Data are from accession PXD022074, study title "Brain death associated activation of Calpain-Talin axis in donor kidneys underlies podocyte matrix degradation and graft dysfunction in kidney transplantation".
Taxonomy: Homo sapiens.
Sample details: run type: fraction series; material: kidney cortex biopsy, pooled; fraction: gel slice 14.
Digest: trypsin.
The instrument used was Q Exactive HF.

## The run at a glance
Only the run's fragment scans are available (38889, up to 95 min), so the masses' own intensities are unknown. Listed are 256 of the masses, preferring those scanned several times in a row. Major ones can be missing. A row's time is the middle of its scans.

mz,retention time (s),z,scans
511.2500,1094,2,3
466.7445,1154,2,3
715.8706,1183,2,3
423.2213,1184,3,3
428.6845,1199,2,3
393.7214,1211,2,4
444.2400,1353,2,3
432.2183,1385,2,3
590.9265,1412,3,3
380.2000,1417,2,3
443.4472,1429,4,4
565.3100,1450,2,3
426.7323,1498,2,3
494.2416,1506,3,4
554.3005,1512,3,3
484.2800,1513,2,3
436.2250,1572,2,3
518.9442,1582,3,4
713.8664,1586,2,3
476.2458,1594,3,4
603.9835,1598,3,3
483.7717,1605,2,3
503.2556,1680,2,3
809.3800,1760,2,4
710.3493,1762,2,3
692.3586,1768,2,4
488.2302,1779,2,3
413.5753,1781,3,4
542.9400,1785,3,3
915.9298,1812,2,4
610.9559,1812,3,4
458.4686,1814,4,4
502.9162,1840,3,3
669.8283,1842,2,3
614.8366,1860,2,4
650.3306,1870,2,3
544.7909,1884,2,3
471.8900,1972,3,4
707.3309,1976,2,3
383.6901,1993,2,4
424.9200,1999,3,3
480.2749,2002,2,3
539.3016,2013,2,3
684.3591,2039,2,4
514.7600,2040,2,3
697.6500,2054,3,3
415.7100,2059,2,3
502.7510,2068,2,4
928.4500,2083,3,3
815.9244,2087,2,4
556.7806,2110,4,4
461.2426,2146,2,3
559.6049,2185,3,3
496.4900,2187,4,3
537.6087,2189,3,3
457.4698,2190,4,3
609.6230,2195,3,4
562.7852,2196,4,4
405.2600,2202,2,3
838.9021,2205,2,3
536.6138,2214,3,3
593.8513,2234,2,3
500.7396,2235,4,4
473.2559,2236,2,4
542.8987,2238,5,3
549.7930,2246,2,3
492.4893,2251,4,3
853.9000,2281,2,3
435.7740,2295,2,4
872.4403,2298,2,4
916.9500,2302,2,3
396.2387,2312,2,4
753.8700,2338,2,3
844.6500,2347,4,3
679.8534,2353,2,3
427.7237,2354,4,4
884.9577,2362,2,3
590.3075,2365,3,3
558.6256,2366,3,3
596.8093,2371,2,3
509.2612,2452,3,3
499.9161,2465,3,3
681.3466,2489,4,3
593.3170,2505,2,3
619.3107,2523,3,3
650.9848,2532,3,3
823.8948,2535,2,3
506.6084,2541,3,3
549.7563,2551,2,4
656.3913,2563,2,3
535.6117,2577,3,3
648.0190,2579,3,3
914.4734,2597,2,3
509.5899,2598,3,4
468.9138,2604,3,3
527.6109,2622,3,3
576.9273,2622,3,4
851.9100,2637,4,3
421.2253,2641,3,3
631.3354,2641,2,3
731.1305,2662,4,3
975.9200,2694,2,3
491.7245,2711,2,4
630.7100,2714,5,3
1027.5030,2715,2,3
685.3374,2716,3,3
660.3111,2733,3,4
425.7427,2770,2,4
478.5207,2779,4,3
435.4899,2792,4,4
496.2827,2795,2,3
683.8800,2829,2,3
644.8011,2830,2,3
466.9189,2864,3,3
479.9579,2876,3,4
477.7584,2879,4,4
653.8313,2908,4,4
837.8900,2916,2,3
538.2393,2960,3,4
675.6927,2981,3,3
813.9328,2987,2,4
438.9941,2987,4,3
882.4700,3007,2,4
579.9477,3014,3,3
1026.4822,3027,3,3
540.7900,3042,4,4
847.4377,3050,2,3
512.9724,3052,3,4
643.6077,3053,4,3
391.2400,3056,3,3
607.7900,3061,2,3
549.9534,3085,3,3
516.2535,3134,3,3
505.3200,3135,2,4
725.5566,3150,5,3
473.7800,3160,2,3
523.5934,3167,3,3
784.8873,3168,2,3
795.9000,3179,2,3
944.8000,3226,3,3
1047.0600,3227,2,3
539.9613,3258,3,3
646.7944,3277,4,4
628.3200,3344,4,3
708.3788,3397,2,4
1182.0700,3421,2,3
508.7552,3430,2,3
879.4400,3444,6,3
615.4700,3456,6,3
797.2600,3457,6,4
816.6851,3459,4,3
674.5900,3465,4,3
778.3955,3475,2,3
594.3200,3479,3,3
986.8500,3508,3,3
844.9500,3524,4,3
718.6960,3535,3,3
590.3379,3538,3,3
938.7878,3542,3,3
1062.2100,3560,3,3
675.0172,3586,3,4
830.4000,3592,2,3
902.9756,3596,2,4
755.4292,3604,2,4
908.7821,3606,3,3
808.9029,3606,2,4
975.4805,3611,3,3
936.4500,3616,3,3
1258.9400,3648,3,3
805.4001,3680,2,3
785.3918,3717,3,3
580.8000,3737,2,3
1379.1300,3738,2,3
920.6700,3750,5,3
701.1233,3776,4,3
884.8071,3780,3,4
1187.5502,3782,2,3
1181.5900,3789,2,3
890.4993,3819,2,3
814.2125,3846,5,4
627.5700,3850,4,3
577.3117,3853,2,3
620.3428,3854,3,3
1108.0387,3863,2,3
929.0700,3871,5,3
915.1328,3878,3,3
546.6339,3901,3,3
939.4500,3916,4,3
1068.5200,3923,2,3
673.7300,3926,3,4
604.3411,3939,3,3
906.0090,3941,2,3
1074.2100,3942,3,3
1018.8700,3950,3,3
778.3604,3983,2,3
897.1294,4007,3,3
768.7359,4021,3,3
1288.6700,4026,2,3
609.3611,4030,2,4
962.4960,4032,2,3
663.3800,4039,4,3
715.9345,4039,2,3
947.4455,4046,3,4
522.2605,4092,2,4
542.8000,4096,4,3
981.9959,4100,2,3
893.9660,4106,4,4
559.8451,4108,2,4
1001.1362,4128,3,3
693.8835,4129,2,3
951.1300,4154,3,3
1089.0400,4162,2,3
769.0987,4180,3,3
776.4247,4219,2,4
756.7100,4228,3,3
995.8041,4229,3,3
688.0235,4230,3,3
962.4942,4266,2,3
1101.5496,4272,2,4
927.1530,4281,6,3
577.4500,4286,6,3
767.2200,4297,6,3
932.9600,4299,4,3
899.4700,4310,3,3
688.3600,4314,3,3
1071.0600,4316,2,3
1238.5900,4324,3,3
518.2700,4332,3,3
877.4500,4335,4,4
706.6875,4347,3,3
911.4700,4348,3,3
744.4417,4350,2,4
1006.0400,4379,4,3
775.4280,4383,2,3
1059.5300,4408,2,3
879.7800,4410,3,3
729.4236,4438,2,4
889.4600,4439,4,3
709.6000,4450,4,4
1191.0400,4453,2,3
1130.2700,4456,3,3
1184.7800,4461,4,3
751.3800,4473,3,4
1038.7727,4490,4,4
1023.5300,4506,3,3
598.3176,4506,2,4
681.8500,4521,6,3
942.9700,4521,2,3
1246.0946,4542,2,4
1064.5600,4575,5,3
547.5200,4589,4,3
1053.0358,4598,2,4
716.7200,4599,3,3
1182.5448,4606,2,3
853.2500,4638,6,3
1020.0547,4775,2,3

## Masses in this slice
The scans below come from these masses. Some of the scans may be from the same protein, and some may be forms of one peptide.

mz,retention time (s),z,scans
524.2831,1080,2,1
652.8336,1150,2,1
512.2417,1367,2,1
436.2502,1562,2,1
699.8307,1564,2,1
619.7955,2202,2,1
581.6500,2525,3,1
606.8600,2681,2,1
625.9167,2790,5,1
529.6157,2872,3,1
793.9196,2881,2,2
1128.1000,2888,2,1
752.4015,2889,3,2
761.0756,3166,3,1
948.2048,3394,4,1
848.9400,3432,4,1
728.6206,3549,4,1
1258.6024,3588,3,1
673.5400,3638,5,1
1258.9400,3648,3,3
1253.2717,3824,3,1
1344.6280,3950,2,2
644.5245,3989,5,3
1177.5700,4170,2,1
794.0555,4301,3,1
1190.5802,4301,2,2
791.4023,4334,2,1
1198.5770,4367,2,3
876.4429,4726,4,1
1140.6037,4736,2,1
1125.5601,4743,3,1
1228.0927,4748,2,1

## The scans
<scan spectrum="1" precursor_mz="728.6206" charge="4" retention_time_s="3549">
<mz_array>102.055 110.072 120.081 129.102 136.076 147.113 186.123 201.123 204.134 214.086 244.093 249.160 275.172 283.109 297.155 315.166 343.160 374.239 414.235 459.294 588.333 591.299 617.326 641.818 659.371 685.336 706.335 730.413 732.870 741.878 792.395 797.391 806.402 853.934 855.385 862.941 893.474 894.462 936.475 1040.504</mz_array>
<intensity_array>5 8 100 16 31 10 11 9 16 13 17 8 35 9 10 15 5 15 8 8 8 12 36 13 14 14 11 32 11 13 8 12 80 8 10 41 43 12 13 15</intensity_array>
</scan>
Best candidate: VTNVKDGTTHQTSLELFM[Oxidation]YLNEVAGK
Certainty: 0.99
Fragment matches: {"147.113": "y1", "204.134": "y2", "275.172": "y3", "374.239": "y4", "617.326": "y6", "730.413": "y7", "893.474": "y8", "1040.504": "y9", "201.123": "b2", "315.166": "b3", "414.235": "b4", "591.299": "b11 2+", "641.818": "b12 2+", "685.336": "b13 2+", "741.878": "b14 2+", "806.402": "b15 2+", "862.941": "b16 2+", "936.475": "b17 2+", "129.102": "y1-H2O", "186.123": "y2-H2O", "297.155": "b3-H2O", "732.870": "b14-H2O 2+", "797.391": "b15-H2O 2+", "853.934": "b16-H2O 2+", "244.093": "internal NE", "343.160": "internal NEV", "102.055": "Imm-E", "110.072": "Imm-H", "120.081": "Imm-F", "136.076": "Imm-Y"}

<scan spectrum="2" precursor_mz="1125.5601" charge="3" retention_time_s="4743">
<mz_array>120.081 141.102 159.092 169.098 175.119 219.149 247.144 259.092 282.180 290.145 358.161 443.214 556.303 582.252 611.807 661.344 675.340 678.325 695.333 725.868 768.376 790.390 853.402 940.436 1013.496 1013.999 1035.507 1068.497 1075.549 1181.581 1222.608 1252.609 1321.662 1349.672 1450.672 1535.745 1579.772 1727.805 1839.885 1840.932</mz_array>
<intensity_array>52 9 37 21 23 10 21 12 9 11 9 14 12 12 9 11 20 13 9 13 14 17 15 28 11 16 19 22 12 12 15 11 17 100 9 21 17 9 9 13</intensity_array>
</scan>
Best candidate: VFIEDVSREFVEEFIWPAIQSSALYEDR
Certainty: 0.99
Fragment matches: {"175.119": "y1", "290.145": "y2", "582.252": "y4", "695.333": "y5", "853.402": "y7", "940.436": "y8", "1068.497": "y9", "1181.581": "y10", "1252.609": "y11", "1349.672": "y12", "675.340": "y12 2+", "1535.745": "y13", "768.376": "y13 2+", "247.144": "b2", "790.390": "b7", "1075.549": "b9", "1222.608": "b10", "611.807": "b10 2+", "1321.662": "b11", "661.344": "b11 2+", "725.868": "b12 2+", "1579.772": "b13", "1839.885": "b15", "1013.496": "b16 2+", "219.149": "a2", "141.102": "internal PA-CO", "169.098": "internal PA", "259.092": "internal EE", "282.180": "internal PAI", "358.161": "internal IED", "120.081": "Imm-F", "159.092": "Imm-W", "1013.999": "b16 2+ iso1"}

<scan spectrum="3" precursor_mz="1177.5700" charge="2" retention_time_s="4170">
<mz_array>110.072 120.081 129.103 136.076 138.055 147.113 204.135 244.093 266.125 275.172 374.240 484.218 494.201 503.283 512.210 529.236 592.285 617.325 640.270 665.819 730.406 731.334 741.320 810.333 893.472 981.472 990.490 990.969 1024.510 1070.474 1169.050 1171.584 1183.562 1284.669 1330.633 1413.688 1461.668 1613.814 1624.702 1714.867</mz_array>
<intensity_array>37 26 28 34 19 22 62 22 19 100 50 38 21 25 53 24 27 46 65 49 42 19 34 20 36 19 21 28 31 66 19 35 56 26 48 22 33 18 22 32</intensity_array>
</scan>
Relative to scan 1, this peptide measures about 557.33 Da lighter. Recurring here: that scan's y1, y2, y3, y4, y6, y7 and y8.
Best candidate: DGTTHQTSLELFMYLNEVAGK
Certainty: 0.99
Fragment matches: {"147.113": "y1", "204.135": "y2", "275.172": "y3", "374.240": "y4", "503.283": "y5", "617.325": "y6", "730.406": "y7", "893.472": "y8", "1024.510": "y9", "1171.584": "y10", "1284.669": "y11", "1413.688": "y12", "1613.814": "y14", "1714.867": "y15", "990.490": "y17 2+", "512.210": "b5", "640.270": "b6", "741.320": "b7", "1070.474": "b10", "1183.562": "b11", "592.285": "b11 2+", "1330.633": "b12", "665.819": "b12 2+", "1461.668": "b13", "731.334": "b13 2+", "990.969": "b17 2+", "129.103": "y1-H2O", "494.201": "b5-H2O", "810.333": "b8-H2O", "484.218": "a5", "1169.050": "precursor-NH3 2+", "244.093": "internal NE", "266.125": "internal HQ", "110.072": "Imm-H", "120.081": "Imm-F", "136.076": "Imm-Y"}

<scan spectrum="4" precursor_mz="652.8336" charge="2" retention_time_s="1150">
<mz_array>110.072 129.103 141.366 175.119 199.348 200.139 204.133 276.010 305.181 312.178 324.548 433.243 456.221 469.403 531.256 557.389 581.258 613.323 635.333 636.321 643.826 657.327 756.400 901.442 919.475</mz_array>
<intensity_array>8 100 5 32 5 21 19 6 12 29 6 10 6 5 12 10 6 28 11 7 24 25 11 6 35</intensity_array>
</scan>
Best candidate: EGAKYVSHGATGK
Certainty: 0.99
Fragment matches: {"204.133": "y2", "305.181": "y3", "433.243": "y5", "657.327": "y7", "756.400": "y8", "919.475": "y9", "129.103": "y1-H2O", "901.442": "y9-H2O", "531.256": "b5-H2O", "456.221": "b9-H2O 2+", "643.826": "precursor-H2O 2+", "110.072": "Imm-H"}

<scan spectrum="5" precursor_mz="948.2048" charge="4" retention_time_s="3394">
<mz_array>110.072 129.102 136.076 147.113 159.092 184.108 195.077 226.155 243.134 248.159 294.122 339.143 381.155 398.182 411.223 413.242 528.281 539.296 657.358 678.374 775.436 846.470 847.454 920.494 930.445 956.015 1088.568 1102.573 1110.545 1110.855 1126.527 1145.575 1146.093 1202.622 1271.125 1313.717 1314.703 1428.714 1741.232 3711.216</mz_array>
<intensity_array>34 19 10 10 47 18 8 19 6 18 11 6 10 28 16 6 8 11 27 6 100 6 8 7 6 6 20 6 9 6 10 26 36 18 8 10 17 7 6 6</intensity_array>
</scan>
Best candidate: NPWSM[Oxidation]DENLM[Oxidation]HISYEAGILENPKNQAPPGLYTK
Certainty: 0.90
Fragment matches: {"147.113": "y1", "248.159": "y2", "411.223": "y3", "678.374": "y6", "775.436": "y7", "846.470": "y8", "1088.568": "y10", "1313.717": "y12", "657.358": "y12 2+", "920.494": "y17 2+", "956.015": "y18 2+", "1145.575": "y21 2+", "847.454": "y23 3+", "398.182": "b3", "129.102": "y1-H2O", "195.077": "b2-NH3", "381.155": "b3-NH3", "184.108": "a2", "226.155": "internal PK", "243.134": "internal LE", "528.281": "internal PPGLY", "110.072": "Imm-H", "136.076": "Imm-Y", "159.092": "Imm-W"}

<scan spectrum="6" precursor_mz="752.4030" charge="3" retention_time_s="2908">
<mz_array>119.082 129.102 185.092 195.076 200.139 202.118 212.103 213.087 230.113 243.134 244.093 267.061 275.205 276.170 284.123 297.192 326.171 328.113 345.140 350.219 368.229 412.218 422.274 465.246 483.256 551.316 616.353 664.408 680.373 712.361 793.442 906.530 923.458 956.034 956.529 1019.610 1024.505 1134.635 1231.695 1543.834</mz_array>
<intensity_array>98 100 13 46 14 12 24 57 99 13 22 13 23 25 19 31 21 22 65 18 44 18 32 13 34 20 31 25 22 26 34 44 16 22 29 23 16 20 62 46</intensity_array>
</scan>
Best candidate: TQDPAKAPNTPDILEIEFKK
Certainty: 0.99
Fragment matches: {"275.205": "y2", "422.274": "y3", "551.316": "y4", "664.408": "y5", "793.442": "y6", "906.530": "y7", "1019.610": "y8", "1134.635": "y9", "1231.695": "y10", "616.353": "y10 2+", "1543.834": "y13", "956.034": "y17 2+", "230.113": "b2", "345.140": "b3", "712.361": "b7", "923.458": "b9", "1024.505": "b10", "129.102": "y1-H2O", "212.103": "b2-H2O", "213.087": "b2-NH3", "328.113": "b3-NH3", "202.118": "a2", "200.139": "internal AK", "243.134": "internal LE", "244.093": "internal QD", "276.170": "internal FK", "284.123": "internal DPA", "297.192": "internal PAK", "326.171": "internal PDI", "368.229": "internal PAKA", "412.218": "internal DPAK", "956.529": "y17 2+ iso1"}

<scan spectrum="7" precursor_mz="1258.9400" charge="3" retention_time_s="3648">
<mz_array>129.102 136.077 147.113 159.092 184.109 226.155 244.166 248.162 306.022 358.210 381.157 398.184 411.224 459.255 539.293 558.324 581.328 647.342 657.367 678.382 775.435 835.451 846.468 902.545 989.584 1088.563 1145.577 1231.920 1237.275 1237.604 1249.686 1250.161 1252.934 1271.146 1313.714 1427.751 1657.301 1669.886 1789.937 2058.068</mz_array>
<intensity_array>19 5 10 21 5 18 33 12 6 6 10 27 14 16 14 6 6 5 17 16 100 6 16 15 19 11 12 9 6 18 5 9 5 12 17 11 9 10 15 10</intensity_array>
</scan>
Best candidate: NPWSMDENLM[Oxidation]HISYEAGILENPKNQAPPGLYTK as its M+1 isotope
Certainty: 0.45
Could also be: NPWSM[Oxidation]DENLMHISYEAGILENPKNQAPPGLYTK as its M+1 isotope (0.40)
The fragments leave the site open.
Fragment matches under the best match: {"147.113": "y1", "248.162": "y2", "411.224": "y3", "581.328": "y5", "678.382": "y6", "775.435": "y7", "846.468": "y8", "1088.563": "y10", "1313.714": "y12", "657.367": "y12 2+", "1427.751": "y13", "1669.886": "y15", "835.451": "y15 2+", "1145.577": "y21 2+", "398.184": "b3", "129.102": "y1-H2O", "381.157": "b3-NH3", "184.109": "a2", "1237.275": "precursor-CH4SO 3+", "1252.934": "precursor-NH3 3+", "226.155": "internal PK", "539.293": "internal PKNQA", "136.077": "Imm-Y", "159.092": "Imm-W", "1237.604": "precursor-CH4SO 3+ iso1"}

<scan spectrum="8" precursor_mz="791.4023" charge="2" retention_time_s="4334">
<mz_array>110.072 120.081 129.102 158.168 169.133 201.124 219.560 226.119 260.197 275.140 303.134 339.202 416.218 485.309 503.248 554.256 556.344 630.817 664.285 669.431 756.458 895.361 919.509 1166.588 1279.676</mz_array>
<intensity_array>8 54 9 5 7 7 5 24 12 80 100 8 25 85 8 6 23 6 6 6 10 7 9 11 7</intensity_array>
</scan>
Best candidate: [Delta:H(2)C(2)]-FELSC[Carbamidomethyl]YSLAPQIK
Certainty: 0.85
Fragment matches: {"260.197": "y2", "485.309": "y4", "556.344": "y5", "669.431": "y6", "756.458": "y7", "1166.588": "y10", "1279.676": "y11", "303.134": "b2", "416.218": "b3", "503.248": "b4", "129.102": "y1-H2O", "895.361": "b7-H2O", "275.140": "a2", "201.124": "internal LS", "226.119": "internal PQ", "339.202": "internal PQI", "120.081": "Imm-F"}

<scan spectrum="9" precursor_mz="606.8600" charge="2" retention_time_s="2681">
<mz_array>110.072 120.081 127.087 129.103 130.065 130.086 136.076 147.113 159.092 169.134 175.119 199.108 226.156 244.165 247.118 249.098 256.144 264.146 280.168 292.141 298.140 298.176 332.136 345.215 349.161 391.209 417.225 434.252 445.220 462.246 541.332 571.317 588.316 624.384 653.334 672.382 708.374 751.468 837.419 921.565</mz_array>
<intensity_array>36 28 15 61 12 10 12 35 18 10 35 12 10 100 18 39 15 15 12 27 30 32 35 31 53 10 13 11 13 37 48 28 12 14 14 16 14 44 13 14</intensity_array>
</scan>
Best candidate: [Delta:H(2)C(2)]-QHGIPIPVTPK
Certainty: 0.85
Fragment matches: {"147.113": "y1", "244.165": "y2", "345.215": "y3", "541.332": "y5", "751.468": "y7", "921.565": "y9", "292.141": "b2", "349.161": "b3", "462.246": "b4", "672.382": "b6", "129.103": "y1-H2O", "130.086": "y1-NH3", "226.156": "y2-H2O", "332.136": "b3-NH3", "445.220": "b4-NH3", "127.087": "a1", "264.146": "a2", "434.252": "a4", "199.108": "internal TP", "280.168": "internal PVT-H2O", "298.176": "internal PVT", "110.072": "Imm-H"}

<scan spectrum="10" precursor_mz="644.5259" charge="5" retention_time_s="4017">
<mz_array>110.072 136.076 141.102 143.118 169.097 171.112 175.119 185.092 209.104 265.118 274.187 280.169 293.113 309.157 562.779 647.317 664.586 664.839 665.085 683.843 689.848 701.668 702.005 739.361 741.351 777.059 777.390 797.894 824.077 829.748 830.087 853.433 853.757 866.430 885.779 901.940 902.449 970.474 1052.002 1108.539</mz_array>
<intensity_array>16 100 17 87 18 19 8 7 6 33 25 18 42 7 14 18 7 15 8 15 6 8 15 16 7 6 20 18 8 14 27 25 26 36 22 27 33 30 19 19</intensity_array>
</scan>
Best candidate: GIYETPAGTILYHAHLDIEAFTMDREVR
Certainty: 0.99
Fragment matches: {"175.119": "y1", "274.187": "y2", "280.169": "y4 2+", "562.779": "y9 2+", "683.843": "y11 2+", "741.351": "y12 2+", "797.894": "y13 2+", "866.430": "y14 2+", "901.940": "y15 2+", "970.474": "y16 2+", "647.317": "y16 3+", "1052.002": "y17 2+", "701.668": "y17 3+", "1108.539": "y18 2+", "739.361": "y18 3+", "777.059": "y19 3+", "829.748": "y21 3+", "853.433": "y22 3+", "885.779": "y23 3+", "171.112": "b2", "143.118": "a2", "141.102": "internal PA-CO", "169.097": "internal PA", "209.104": "internal HA", "265.118": "internal YE-CO", "293.113": "internal YE", "110.072": "Imm-H", "136.076": "Imm-Y", "702.005": "y17 3+ iso1", "830.087": "y21 3+ iso1", "902.449": "y15 2+ iso1"}

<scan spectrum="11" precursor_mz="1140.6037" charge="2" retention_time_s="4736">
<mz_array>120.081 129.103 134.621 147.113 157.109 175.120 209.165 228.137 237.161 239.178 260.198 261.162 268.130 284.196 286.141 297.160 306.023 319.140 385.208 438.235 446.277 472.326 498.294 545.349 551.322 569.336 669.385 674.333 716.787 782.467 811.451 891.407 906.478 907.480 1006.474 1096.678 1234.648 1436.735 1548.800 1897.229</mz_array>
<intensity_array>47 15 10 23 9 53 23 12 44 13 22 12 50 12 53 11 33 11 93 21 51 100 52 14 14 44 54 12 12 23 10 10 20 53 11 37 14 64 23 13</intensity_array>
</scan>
Best candidate: [Acetyl]-GSVVLAYSGGLDTSC[Carbamidomethyl]ILVWLK
Certainty: 0.85
Fragment matches: {"147.113": "y1", "260.198": "y2", "446.277": "y3", "545.349": "y4", "1234.648": "y10", "1548.800": "y14", "286.141": "b3", "385.208": "b4", "498.294": "b5", "569.336": "b6", "129.103": "y1-H2O", "268.130": "b3-H2O", "551.322": "b6-H2O", "284.196": "internal VLA"}

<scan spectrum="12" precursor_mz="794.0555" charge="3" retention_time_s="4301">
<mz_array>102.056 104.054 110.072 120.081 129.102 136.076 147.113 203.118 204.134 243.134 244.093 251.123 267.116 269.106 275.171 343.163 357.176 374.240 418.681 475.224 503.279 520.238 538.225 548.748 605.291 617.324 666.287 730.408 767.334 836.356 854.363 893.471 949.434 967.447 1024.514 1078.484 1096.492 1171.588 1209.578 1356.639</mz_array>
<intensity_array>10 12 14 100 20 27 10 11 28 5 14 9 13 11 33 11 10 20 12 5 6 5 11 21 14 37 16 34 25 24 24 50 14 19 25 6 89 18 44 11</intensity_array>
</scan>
Against scan 3, this peptide measures about 26.02 Da heavier. Recurring here: scan 3's y3, y4, y5, y6, y7, y8, y9 and y10. Shifted by that mass: scan 3's b5 to 538.225, b6 to 666.287, b7 to 767.334, b10 to 1096.492, b11 to 1209.578.
Best candidate: [Delta:H(2)C(2)]-DGTTHQTSLELFMYLNEVAGK
Certainty: 0.50
Fragment matches: {"147.113": "y1", "204.134": "y2", "275.171": "y3", "374.240": "y4", "503.279": "y5", "617.324": "y6", "730.408": "y7", "893.471": "y8", "1024.514": "y9", "1171.588": "y10", "538.225": "b5", "666.287": "b6", "767.334": "b7", "854.363": "b8", "967.447": "b9", "1096.492": "b10", "548.748": "b10 2+", "1209.578": "b11", "605.291": "b11 2+", "1356.639": "b12", "129.102": "y1-H2O", "836.356": "b8-H2O", "418.681": "b8-H2O 2+", "949.434": "b9-H2O", "475.224": "b9-H2O 2+", "1078.484": "b10-H2O", "243.134": "internal LE", "244.093": "internal NE", "343.163": "internal NEV", "357.176": "internal LNE", "520.238": "internal YLNE", "102.056": "Imm-E", "104.054": "Imm-M", "110.072": "Imm-H", "120.081": "Imm-F", "136.076": "Imm-Y"}

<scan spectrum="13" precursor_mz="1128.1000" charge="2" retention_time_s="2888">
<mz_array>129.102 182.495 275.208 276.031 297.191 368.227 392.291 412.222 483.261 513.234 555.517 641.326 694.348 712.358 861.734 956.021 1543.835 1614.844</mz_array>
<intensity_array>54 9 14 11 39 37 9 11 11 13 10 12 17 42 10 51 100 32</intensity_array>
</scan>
The same neutral mass as scan 6, in a different charge state and at about the same time. Recurring here: scan 6's b7, y2, y13 and y17 2+.
Best candidate: TQDPAKAPNTPDILEIEFKK
Certainty: 0.90
Fragment matches: {"275.208": "y2", "1543.835": "y13", "1614.844": "y14", "956.021": "y17 2+", "513.234": "b5", "641.326": "b6", "712.358": "b7", "129.102": "y1-H2O", "694.348": "b7-H2O", "297.191": "internal PAK", "368.227": "internal PAKA", "412.222": "internal DPAK"}

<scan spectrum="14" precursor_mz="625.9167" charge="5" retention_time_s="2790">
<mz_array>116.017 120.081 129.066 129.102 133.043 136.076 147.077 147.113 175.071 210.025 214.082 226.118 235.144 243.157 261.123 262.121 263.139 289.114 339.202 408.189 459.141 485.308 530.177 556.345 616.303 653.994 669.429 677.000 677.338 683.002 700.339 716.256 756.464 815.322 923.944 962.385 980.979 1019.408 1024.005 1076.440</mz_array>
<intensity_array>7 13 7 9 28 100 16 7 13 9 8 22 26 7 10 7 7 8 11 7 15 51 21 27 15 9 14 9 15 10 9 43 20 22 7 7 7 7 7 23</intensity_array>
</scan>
Compared with scan 8, the neutral mass is about 1543.76 Da heavier. The peaks in common include that scan's y4, y5, y6 and y7.
Best candidate: YVSHGATGKGNDQVRFELSC[Carbamidomethyl]YSLAPQIK
Certainty: 0.90
Fragment matches: {"147.113": "y1", "485.308": "y4", "243.157": "y4 2+", "556.345": "y5", "669.429": "y6", "756.464": "y7", "263.139": "b2", "923.944": "b17 2+", "616.303": "b17 3+", "653.994": "b18 3+", "1024.005": "b19 2+", "683.002": "b19 3+", "129.102": "y1-H2O", "235.144": "a2", "129.066": "internal GA", "226.118": "internal PQ", "339.202": "internal PQI", "120.081": "Imm-F", "133.043": "Imm-C(cam)", "136.076": "Imm-Y"}

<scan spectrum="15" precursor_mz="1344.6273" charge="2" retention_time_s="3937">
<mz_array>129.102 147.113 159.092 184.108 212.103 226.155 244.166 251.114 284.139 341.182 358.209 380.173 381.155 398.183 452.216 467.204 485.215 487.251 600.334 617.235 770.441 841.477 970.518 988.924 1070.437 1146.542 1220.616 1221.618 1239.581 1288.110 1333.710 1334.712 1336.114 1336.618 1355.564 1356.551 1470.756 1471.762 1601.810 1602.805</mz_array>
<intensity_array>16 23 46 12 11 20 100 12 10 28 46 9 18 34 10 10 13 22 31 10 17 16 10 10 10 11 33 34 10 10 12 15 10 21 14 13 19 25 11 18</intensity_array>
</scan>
Best candidate: NPWSMDENLMHISYEAGILENPK
Certainty: 0.99
Fragment matches: {"147.113": "y1", "244.166": "y2", "358.209": "y3", "487.251": "y4", "600.334": "y5", "770.441": "y7", "841.477": "y8", "970.518": "y9", "1220.616": "y11", "1333.710": "y12", "1470.756": "y13", "1601.810": "y14", "212.103": "b2", "398.183": "b3", "485.215": "b4", "1355.564": "b11", "129.102": "y1-H2O", "226.155": "y2-H2O", "341.182": "y3-NH3", "380.173": "b3-H2O", "381.155": "b3-NH3", "467.204": "b4-H2O", "184.108": "a2", "1336.114": "precursor-NH3 2+", "284.139": "internal PW", "617.235": "internal PWSMD", "159.092": "Imm-W", "1221.618": "y11 iso1", "1334.712": "y12 iso1", "1336.618": "precursor-NH3 2+ iso1", "1471.762": "y13 iso1", "1602.805": "y14 iso1"}

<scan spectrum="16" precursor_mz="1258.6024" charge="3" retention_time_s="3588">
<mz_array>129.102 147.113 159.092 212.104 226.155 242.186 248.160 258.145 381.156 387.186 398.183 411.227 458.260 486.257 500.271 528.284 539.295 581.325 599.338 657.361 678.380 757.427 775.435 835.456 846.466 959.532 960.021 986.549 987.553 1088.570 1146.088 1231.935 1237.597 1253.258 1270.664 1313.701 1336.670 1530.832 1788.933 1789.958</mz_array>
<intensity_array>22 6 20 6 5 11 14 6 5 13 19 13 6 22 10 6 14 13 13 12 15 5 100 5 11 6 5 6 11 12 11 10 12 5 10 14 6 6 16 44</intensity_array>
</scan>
Best candidate: NPWSM[Oxidation]DENLMHISYEAGILENPKNQAPPGLYTK
Certainty: 0.45
Could also be: NPWSMDENLM[Oxidation]HISYEAGILENPKNQAPPGLYTK (0.45)
The fragments leave the site open.
Fragment matches under the best match: {"147.113": "y1", "248.160": "y2", "411.227": "y3", "581.325": "y5", "678.380": "y6", "775.435": "y7", "846.466": "y8", "1088.570": "y10", "1313.701": "y12", "657.361": "y12 2+", "835.456": "y15 2+", "1270.664": "y23 2+", "212.104": "b2", "398.183": "b3", "129.102": "y1-H2O", "757.427": "y7-H2O", "381.156": "b3-NH3", "226.155": "internal PK", "528.284": "internal PPGLY", "539.295": "internal PKNQA", "159.092": "Imm-W"}

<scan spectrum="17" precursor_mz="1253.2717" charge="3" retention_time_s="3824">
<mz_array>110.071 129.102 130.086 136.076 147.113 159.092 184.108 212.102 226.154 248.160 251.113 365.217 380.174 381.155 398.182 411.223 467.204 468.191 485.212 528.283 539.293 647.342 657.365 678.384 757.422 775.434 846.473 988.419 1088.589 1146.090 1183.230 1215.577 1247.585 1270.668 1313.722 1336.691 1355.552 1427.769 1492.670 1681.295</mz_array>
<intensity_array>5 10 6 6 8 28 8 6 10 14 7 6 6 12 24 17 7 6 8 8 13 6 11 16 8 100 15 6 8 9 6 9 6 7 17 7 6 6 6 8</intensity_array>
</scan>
Against scan 5, this peptide measures about 32.00 Da lighter. The peaks in common include scan 5's y1, y2, y3, y6, y7, y8, y12 and y12 2+.
Best candidate: NPWSMDENLMHISYEAGILENPKNQAPPGLYTK
Certainty: 0.90
Fragment matches: {"147.113": "y1", "248.160": "y2", "411.223": "y3", "678.384": "y6", "775.434": "y7", "846.473": "y8", "1313.722": "y12", "657.365": "y12 2+", "1427.769": "y13", "1270.668": "y23 2+", "212.102": "b2", "398.182": "b3", "485.212": "b4", "1355.552": "b11", "988.419": "b17 2+", "129.102": "y1-H2O", "130.086": "y1-NH3", "757.422": "y7-H2O", "380.174": "b3-H2O", "381.155": "b3-NH3", "467.204": "b4-H2O", "468.191": "b4-NH3", "184.108": "a2", "1247.585": "precursor-NH3 3+", "226.154": "internal PK", "365.217": "internal PPGL", "528.283": "internal PPGLY", "539.293": "internal PKNQA", "110.071": "Imm-H", "136.076": "Imm-Y", "159.092": "Imm-W"}

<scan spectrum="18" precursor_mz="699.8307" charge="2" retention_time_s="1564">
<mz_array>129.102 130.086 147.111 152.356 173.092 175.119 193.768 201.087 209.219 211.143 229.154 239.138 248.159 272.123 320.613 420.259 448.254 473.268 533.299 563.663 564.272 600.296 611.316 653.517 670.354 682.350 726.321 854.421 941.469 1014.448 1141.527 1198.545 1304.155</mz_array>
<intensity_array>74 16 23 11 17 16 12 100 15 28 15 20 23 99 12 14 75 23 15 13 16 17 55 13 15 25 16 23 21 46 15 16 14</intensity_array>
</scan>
Best candidate: AEALC[Carbamidomethyl]KEYGETK
Certainty: 0.99
Fragment matches: {"147.111": "y1", "248.159": "y2", "726.321": "y6", "854.421": "y7", "1014.448": "y8", "564.272": "y9 2+", "201.087": "b2", "272.123": "b3", "129.102": "y1-H2O", "130.086": "y1-NH3", "173.092": "a2"}

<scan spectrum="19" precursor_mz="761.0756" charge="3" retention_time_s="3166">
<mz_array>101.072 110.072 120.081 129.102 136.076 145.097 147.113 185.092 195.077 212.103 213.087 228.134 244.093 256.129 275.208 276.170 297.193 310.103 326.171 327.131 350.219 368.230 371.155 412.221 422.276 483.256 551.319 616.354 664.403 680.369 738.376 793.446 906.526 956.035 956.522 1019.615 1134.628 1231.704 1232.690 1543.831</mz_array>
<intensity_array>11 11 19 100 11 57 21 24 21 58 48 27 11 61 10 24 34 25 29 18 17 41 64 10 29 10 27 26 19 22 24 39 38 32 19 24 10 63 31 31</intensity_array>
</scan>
Against scan 6, this peptide measures about 26.02 Da heavier. The peaks in common include scan 6's y6, y7, y8, y9, y10, y10 2+, y13 and y17 2+. Moved by the same mass: scan 6's b2 to 256.129, b3 to 371.155, b7 to 738.376.
Best candidate: [Delta:H(2)C(2)]-TQDPAKAPNTPDILEIEFKK
Certainty: 0.90
Fragment matches: {"147.113": "y1", "275.208": "y2", "422.276": "y3", "551.319": "y4", "664.403": "y5", "793.446": "y6", "906.526": "y7", "1019.615": "y8", "1134.628": "y9", "1231.704": "y10", "616.354": "y10 2+", "1543.831": "y13", "956.035": "y17 2+", "256.129": "b2", "371.155": "b3", "738.376": "b7", "129.102": "y1-H2O", "228.134": "a2", "185.092": "internal DP-CO", "212.103": "internal PN", "213.087": "internal DP", "244.093": "internal QD", "276.170": "internal FK", "297.193": "internal PAK", "326.171": "internal PDI", "368.230": "internal PAKA", "412.221": "internal DPAK", "101.072": "Imm-Q", "120.081": "Imm-F"}

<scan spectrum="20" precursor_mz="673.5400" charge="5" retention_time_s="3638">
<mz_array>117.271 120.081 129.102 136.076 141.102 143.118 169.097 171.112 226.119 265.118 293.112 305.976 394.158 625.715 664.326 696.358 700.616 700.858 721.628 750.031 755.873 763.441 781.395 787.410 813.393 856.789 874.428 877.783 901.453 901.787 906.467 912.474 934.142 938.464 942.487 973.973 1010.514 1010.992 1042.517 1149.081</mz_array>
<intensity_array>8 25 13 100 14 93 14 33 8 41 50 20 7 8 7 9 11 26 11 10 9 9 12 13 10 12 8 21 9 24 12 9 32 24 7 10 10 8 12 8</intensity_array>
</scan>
Best candidate: GIYETPAGTILYHAHLDIEAFTM[Oxidation]DREVRK as its M+1 isotope
Certainty: 0.90
Fragment matches: {"755.873": "y12 2+", "813.393": "y13 2+", "938.464": "y15 2+", "973.973": "y16 2+", "1042.517": "y17 2+", "787.410": "y19 3+", "877.783": "y22 3+", "901.453": "y23 3+", "1010.514": "y26 3+", "171.112": "b2", "129.102": "y1-H2O", "781.395": "y13-CH4SO 2+", "906.467": "y15-CH4SO 2+", "143.118": "a2", "141.102": "internal PA-CO", "169.097": "internal PA", "226.119": "internal PAG", "265.118": "internal YE-CO", "293.112": "internal YE", "394.158": "internal YET", "120.081": "Imm-F", "136.076": "Imm-Y", "901.787": "y23 3+ iso1"}

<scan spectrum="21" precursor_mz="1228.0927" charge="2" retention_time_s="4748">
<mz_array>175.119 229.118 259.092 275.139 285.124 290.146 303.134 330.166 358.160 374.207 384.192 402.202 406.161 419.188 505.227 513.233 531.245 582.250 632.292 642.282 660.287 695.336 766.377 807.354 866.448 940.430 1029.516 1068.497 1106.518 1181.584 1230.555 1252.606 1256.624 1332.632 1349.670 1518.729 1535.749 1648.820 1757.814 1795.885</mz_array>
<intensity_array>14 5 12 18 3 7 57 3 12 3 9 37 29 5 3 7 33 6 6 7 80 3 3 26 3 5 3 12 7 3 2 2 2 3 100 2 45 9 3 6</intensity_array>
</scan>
Compared with scan 2, the neutral mass is about 919.49 Da lighter. The peaks in common include that scan's y4, y5, y8, y9, y10, y11, y12 and y13. Moved by the same mass: scan 2's b13 to 660.287 (b5 here).
Best candidate: [Delta:H(2)C(2)]-EFVEEFIWPAIQSSALYEDR
Certainty: 0.90
Fragment matches: {"175.119": "y1", "290.146": "y2", "419.188": "y3", "582.250": "y4", "695.336": "y5", "766.377": "y6", "940.430": "y8", "1068.497": "y9", "1181.584": "y10", "1252.606": "y11", "1349.670": "y12", "1535.749": "y13", "1648.820": "y14", "1795.885": "y15", "303.134": "b2", "402.202": "b3", "531.245": "b4", "660.287": "b5", "807.354": "b6", "1106.518": "b8", "1332.632": "y12-NH3", "1518.729": "y13-NH3", "285.124": "b2-H2O", "384.192": "b3-H2O", "513.233": "b4-H2O", "642.282": "b5-H2O", "275.139": "a2", "374.207": "a3", "632.292": "a5", "229.118": "internal VE", "259.092": "internal EE", "358.160": "internal VEE", "406.161": "internal EEF", "505.227": "internal FVEE"}

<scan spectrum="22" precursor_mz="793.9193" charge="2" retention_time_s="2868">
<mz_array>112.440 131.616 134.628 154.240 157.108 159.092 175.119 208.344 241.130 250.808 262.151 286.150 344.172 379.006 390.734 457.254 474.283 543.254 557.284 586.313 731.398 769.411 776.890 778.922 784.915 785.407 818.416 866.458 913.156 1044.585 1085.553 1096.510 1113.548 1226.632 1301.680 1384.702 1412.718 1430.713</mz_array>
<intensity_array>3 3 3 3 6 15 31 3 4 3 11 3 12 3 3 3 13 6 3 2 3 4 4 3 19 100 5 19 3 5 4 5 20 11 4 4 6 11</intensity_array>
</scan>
Best candidate: REQELLSQELWR
Certainty: 0.99
Fragment matches: {"175.119": "y1", "474.283": "y3", "731.398": "y5", "818.416": "y6", "1044.585": "y8", "1301.680": "y10", "1430.713": "y11", "286.150": "b2", "543.254": "b4", "769.411": "b6", "1113.548": "b9", "557.284": "b9 2+", "1226.632": "b10", "1412.718": "b11", "157.108": "y1-H2O", "344.172": "y2-NH3", "457.254": "y3-NH3", "1096.510": "b9-NH3", "1085.553": "a9", "784.915": "precursor-H2O 2+", "785.407": "precursor-NH3 2+", "159.092": "Imm-W"}

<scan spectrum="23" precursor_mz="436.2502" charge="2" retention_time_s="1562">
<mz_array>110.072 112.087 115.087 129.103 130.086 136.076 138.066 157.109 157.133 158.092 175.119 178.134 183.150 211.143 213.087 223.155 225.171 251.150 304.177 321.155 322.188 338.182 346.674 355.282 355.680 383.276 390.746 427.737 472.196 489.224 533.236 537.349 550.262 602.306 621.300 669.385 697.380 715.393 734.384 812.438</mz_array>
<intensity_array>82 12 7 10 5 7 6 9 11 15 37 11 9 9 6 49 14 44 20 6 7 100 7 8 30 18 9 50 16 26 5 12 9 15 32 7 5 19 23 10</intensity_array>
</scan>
Best candidate: RLLPGC[Carbamidomethyl]R
Certainty: 0.99
Fragment matches: {"175.119": "y1", "489.224": "y4", "602.306": "y5", "715.393": "y6", "383.276": "b3", "537.349": "b5", "697.380": "b6", "157.109": "y1-H2O", "158.092": "y1-NH3", "472.196": "y4-NH3", "355.282": "a3", "669.385": "a6", "427.737": "precursor-NH3 2+", "112.087": "Imm-R-NH3"}
Apparently also in the isolation window: HLAPDYR, 2+, precursor 436.22. Ions: b2 251.150, b3 322.188, y2 338.182, y4 550.262, y5 621.300, y6 734.384

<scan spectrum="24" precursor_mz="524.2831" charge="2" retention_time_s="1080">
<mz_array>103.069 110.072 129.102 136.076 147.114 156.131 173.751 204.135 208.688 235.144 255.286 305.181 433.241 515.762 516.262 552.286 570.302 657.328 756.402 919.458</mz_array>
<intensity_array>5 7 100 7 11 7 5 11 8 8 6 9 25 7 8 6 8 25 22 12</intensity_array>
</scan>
Relative to scan 4, this peptide measures about 257.10 Da lighter. Shared peaks include scan 4's y2, y3, y5, y7, y8 and y9.
Best candidate: KYVSHGATGK
Certainty: 0.99
Fragment matches: {"147.114": "y1", "204.135": "y2", "305.181": "y3", "433.241": "y5", "570.302": "y6", "657.328": "y7", "756.402": "y8", "919.458": "y9", "129.102": "y1-H2O", "552.286": "y6-H2O", "515.762": "precursor-NH3 2+", "110.072": "Imm-H", "136.076": "Imm-Y", "516.262": "precursor-NH3 2+ iso1"}

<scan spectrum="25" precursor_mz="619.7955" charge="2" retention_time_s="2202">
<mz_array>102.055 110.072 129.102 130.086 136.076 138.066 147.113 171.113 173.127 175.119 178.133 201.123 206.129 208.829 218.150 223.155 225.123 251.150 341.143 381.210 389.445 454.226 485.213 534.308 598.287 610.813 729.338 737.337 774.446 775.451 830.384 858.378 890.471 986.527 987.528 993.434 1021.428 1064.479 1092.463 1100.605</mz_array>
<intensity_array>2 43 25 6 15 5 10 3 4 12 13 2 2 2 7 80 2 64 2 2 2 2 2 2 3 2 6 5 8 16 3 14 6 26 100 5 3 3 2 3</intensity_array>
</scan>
Best candidate: no confident match

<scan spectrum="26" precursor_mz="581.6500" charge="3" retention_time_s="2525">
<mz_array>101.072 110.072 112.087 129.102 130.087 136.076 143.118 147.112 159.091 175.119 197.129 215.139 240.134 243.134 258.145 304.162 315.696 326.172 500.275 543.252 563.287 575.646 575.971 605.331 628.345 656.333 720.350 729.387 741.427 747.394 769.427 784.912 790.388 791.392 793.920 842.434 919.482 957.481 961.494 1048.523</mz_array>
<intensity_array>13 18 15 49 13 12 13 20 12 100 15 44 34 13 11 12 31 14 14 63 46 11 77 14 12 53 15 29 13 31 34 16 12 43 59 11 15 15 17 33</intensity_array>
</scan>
Compared with scan 22, this peptide measures about 156.10 Da heavier. Shared peaks include that scan's b4, b6 and y1.
Best candidate: REQELLSQELWRR
Certainty: 0.99
Fragment matches: {"175.119": "y1", "315.696": "y4 2+", "729.387": "y11 2+", "793.920": "y12 2+", "543.252": "b4", "656.333": "b5", "769.427": "b6", "784.912": "b12 2+", "500.275": "y3-NH3", "957.481": "y7-NH3", "628.345": "a5", "741.427": "a6", "575.646": "precursor-H2O 3+", "575.971": "precursor-NH3 3+", "215.139": "internal EL-CO", "243.134": "internal EL", "101.072": "Imm-Q", "112.087": "Imm-R-NH3", "159.091": "Imm-W"}

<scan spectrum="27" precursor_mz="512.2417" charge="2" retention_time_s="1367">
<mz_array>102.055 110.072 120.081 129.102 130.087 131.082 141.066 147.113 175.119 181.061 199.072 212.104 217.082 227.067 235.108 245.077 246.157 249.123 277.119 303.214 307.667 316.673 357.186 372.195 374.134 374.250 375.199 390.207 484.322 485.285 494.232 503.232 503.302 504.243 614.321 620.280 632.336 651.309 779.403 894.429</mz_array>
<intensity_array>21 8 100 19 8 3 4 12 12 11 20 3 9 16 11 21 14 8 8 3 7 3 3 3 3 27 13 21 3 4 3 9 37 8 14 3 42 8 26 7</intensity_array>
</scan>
Best candidate: EDFEEARK
Certainty: 0.99
Fragment matches: {"147.113": "y1", "303.214": "y2", "374.250": "y3", "503.302": "y4", "632.336": "y5", "316.673": "y5 2+", "779.403": "y6", "390.207": "y6 2+", "894.429": "y7", "245.077": "b2", "129.102": "y1-H2O", "130.087": "y1-NH3", "485.285": "y4-H2O", "614.321": "y5-H2O", "307.667": "y5-H2O 2+", "227.067": "b2-H2O", "374.134": "b3-H2O", "102.055": "a1", "217.082": "a2", "503.232": "precursor-H2O 2+", "249.123": "internal FE-CO", "277.119": "internal FE", "357.186": "internal EAR", "120.081": "Imm-F"}

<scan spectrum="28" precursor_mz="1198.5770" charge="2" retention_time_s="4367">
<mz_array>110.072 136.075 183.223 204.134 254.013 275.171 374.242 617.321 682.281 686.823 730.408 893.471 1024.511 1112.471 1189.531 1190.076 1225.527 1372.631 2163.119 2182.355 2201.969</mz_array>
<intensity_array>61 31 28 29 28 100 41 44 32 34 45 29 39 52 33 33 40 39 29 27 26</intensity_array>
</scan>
Best candidate: none found

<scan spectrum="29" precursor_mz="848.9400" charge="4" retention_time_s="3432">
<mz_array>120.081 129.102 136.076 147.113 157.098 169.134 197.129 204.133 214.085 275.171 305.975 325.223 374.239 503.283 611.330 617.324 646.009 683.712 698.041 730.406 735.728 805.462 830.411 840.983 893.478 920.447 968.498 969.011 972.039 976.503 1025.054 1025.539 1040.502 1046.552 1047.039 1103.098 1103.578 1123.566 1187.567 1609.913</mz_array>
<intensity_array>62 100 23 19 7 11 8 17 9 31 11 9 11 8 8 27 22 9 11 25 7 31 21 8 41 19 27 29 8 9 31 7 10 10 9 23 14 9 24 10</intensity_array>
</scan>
Best candidate: GVPVKVTNVKDGTTHQTSLELFM[Oxidation]YLNEVAGK as its M+1 isotope
Certainty: 0.65
Could also be: GVPVKVTN[Deamidated]VKDGTTHQTSLELFM[Oxidation]YLNEVAGK (0.15)
Deamidation and a 13C precursor both add about 1 Da.
Fragment matches under the best match: {"147.113": "y1", "204.133": "y2", "275.171": "y3", "374.239": "y4", "503.283": "y5", "617.324": "y6", "730.406": "y7", "893.478": "y8", "1040.502": "y9", "1187.567": "y10", "157.098": "b2", "1046.552": "b20 2+", "698.041": "b20 3+", "1103.098": "b21 2+", "735.728": "b21 3+", "976.503": "y9-CH4SO", "129.102": "a2", "169.134": "internal VP-CO", "197.129": "internal VP", "325.223": "internal PVK", "120.081": "Imm-F", "136.076": "Imm-Y"}

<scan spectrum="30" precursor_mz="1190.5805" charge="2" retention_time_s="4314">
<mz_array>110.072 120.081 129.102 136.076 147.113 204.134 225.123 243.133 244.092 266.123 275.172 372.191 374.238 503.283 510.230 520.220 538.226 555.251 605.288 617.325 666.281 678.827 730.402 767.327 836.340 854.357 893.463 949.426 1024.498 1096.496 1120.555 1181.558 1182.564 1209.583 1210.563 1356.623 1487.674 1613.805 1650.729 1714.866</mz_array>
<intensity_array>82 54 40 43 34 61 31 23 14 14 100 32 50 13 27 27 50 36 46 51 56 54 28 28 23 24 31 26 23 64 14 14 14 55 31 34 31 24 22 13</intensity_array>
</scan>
Best candidate: unknown

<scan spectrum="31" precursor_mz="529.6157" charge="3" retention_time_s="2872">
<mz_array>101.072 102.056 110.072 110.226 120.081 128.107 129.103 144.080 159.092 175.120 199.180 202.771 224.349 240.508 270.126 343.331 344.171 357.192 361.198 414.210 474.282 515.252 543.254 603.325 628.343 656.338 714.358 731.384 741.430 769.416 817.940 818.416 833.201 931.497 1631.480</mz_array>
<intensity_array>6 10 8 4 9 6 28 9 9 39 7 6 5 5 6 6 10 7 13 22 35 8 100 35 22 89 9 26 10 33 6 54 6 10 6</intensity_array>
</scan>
Same neutral mass as scan 22, at another charge and at about the same time. The peaks in common include scan 22's b4, b6, y1, y3, y5 and y6.
Best candidate: REQELLSQELWR
Certainty: 0.99
Fragment matches: {"175.120": "y1", "361.198": "y2", "474.282": "y3", "603.325": "y4", "731.384": "y5", "818.416": "y6", "931.497": "y7", "414.210": "b3", "543.254": "b4", "656.338": "b5", "769.416": "b6", "344.171": "y2-NH3", "714.358": "y5-NH3", "357.192": "y5-H2O 2+", "628.343": "a5", "741.430": "a6", "101.072": "Imm-Q", "102.056": "Imm-E", "159.092": "Imm-W"}

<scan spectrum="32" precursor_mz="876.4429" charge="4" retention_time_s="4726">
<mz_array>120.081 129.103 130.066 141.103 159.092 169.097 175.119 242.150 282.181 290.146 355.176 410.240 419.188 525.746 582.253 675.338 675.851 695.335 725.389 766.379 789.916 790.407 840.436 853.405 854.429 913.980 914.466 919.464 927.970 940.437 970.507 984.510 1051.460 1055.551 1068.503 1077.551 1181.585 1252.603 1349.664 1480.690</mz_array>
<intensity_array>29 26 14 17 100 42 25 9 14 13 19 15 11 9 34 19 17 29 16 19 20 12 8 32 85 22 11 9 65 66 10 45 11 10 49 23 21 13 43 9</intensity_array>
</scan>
Against scan 2, the neutral mass is about 128.08 Da heavier. The peaks in common include scan 2's y5, y7, y8, y9, y10, y11, y12 and y12 2+. Moved by the same mass, divided by the ion's charge: scan 2's b10 2+ to 675.851 (b11 2+ here), b11 2+ to 725.389 (b12 2+ here), b12 2+ to 789.916 (b13 2+ here), b16 2+ to 1077.551 (b17 2+ here).
Best candidate: KVFIEDVSREFVEEFIWPAIQSSALYEDR
Certainty: 0.99
Fragment matches: {"175.119": "y1", "290.146": "y2", "419.188": "y3", "582.253": "y4", "695.335": "y5", "766.379": "y6", "853.405": "y7", "940.437": "y8", "1068.503": "y9", "1181.585": "y10", "1252.603": "y11", "1349.664": "y12", "675.338": "y12 2+", "675.851": "b11 2+", "725.389": "b12 2+", "789.916": "b13 2+", "854.429": "b14 2+", "927.970": "b15 2+", "984.510": "b16 2+", "1077.551": "b17 2+", "1051.460": "y9-NH3", "525.746": "y9-H2O 2+", "919.464": "b15-NH3 2+", "141.103": "internal PA-CO", "169.097": "internal PA", "242.150": "internal IQ", "282.181": "internal PAI", "355.176": "internal WPA", "410.240": "internal PAIQ", "120.081": "Imm-F", "159.092": "Imm-W"}

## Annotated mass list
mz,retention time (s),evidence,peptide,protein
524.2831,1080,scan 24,KYVSHGATGK,ASS1
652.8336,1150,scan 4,EGAKYVSHGATGK,ASS1
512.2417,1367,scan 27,EDFEEARK,ASS1
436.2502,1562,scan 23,RLLPGC[Carbamidomethyl]R,PRODH2
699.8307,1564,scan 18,AEALC[Carbamidomethyl]KEYGETK,BROX
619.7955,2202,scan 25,unknown,-
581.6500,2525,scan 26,REQELLSQELWRR,PRODH2
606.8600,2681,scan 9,[Delta:H(2)C(2)]-QHGIPIPVTPK,ASS1
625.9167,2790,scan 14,YVSHGATGKGNDQVRFELSC[Carbamidomethyl]YSLAPQIK,ASS1
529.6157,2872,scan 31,REQELLSQELWR,PRODH2
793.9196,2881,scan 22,REQELLSQELWR,PRODH2
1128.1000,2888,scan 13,TQDPAKAPNTPDILEIEFKK,ASS1
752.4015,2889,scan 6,TQDPAKAPNTPDILEIEFKK,ASS1
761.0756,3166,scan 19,[Delta:H(2)C(2)]-TQDPAKAPNTPDILEIEFKK,ASS1
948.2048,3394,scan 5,NPWSM[Oxidation]DENLM[Oxidation]HISYEAGILENPKNQAPPGLYTK,ASS1
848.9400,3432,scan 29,GVPVKVTNVKDGTTHQTSLELFM[Oxidation]YLNEVAGK as its M+1 isotope (uncertain),ASS1
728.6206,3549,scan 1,VTNVKDGTTHQTSLELFM[Oxidation]YLNEVAGK,ASS1
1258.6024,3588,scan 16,NPWSM[Oxidation]DENLMHISYEAGILENPKNQAPPGLYTK (site uncertain),ASS1
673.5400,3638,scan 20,GIYETPAGTILYHAHLDIEAFTM[Oxidation]DREVRK as its M+1 isotope,ASS1
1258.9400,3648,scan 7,NPWSMDENLM[Oxidation]HISYEAGILENPKNQAPPGLYTK as its M+1 isotope (site uncertain),ASS1
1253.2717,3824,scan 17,NPWSMDENLMHISYEAGILENPKNQAPPGLYTK,ASS1
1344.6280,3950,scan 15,NPWSMDENLMHISYEAGILENPK,ASS1
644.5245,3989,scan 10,GIYETPAGTILYHAHLDIEAFTMDREVR,ASS1
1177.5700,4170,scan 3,DGTTHQTSLELFMYLNEVAGK,ASS1
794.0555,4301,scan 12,[Delta:H(2)C(2)]-DGTTHQTSLELFMYLNEVAGK (uncertain),"ASS1, if the peptide is right"
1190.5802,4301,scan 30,unknown,-
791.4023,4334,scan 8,[Delta:H(2)C(2)]-FELSC[Carbamidomethyl]YSLAPQIK,ASS1
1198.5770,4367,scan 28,unknown,-
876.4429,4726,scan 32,KVFIEDVSREFVEEFIWPAIQSSALYEDR,ASS1
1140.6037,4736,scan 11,[Acetyl]-GSVVLAYSGGLDTSC[Carbamidomethyl]ILVWLK,ASS1
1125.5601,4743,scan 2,VFIEDVSREFVEEFIWPAIQSSALYEDR,ASS1
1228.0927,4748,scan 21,[Delta:H(2)C(2)]-EFVEEFIWPAIQSSALYEDR,ASS1

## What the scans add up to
- Scans 1, 2, 3, 4, 5, 6, 7, 8, 9, 10, 11, 13, 14, 15, 16, 17, 19, 20, 21, 24, 27, 29 and 32: 18 peptides of Argininosuccinate synthase (ASS1, P00966). These scans cover residues 5-25, 42-49, 58-86, 109-140, 166-260 and 280-308 of its 412 residues. Scan 12 may belong here too.
- Scans 22, 23, 26 and 31: 3 peptides of Hydroxyproline dehydrogenase (PRODH2, Q9UF12). These scans cover residues 438-456 of its 460 residues.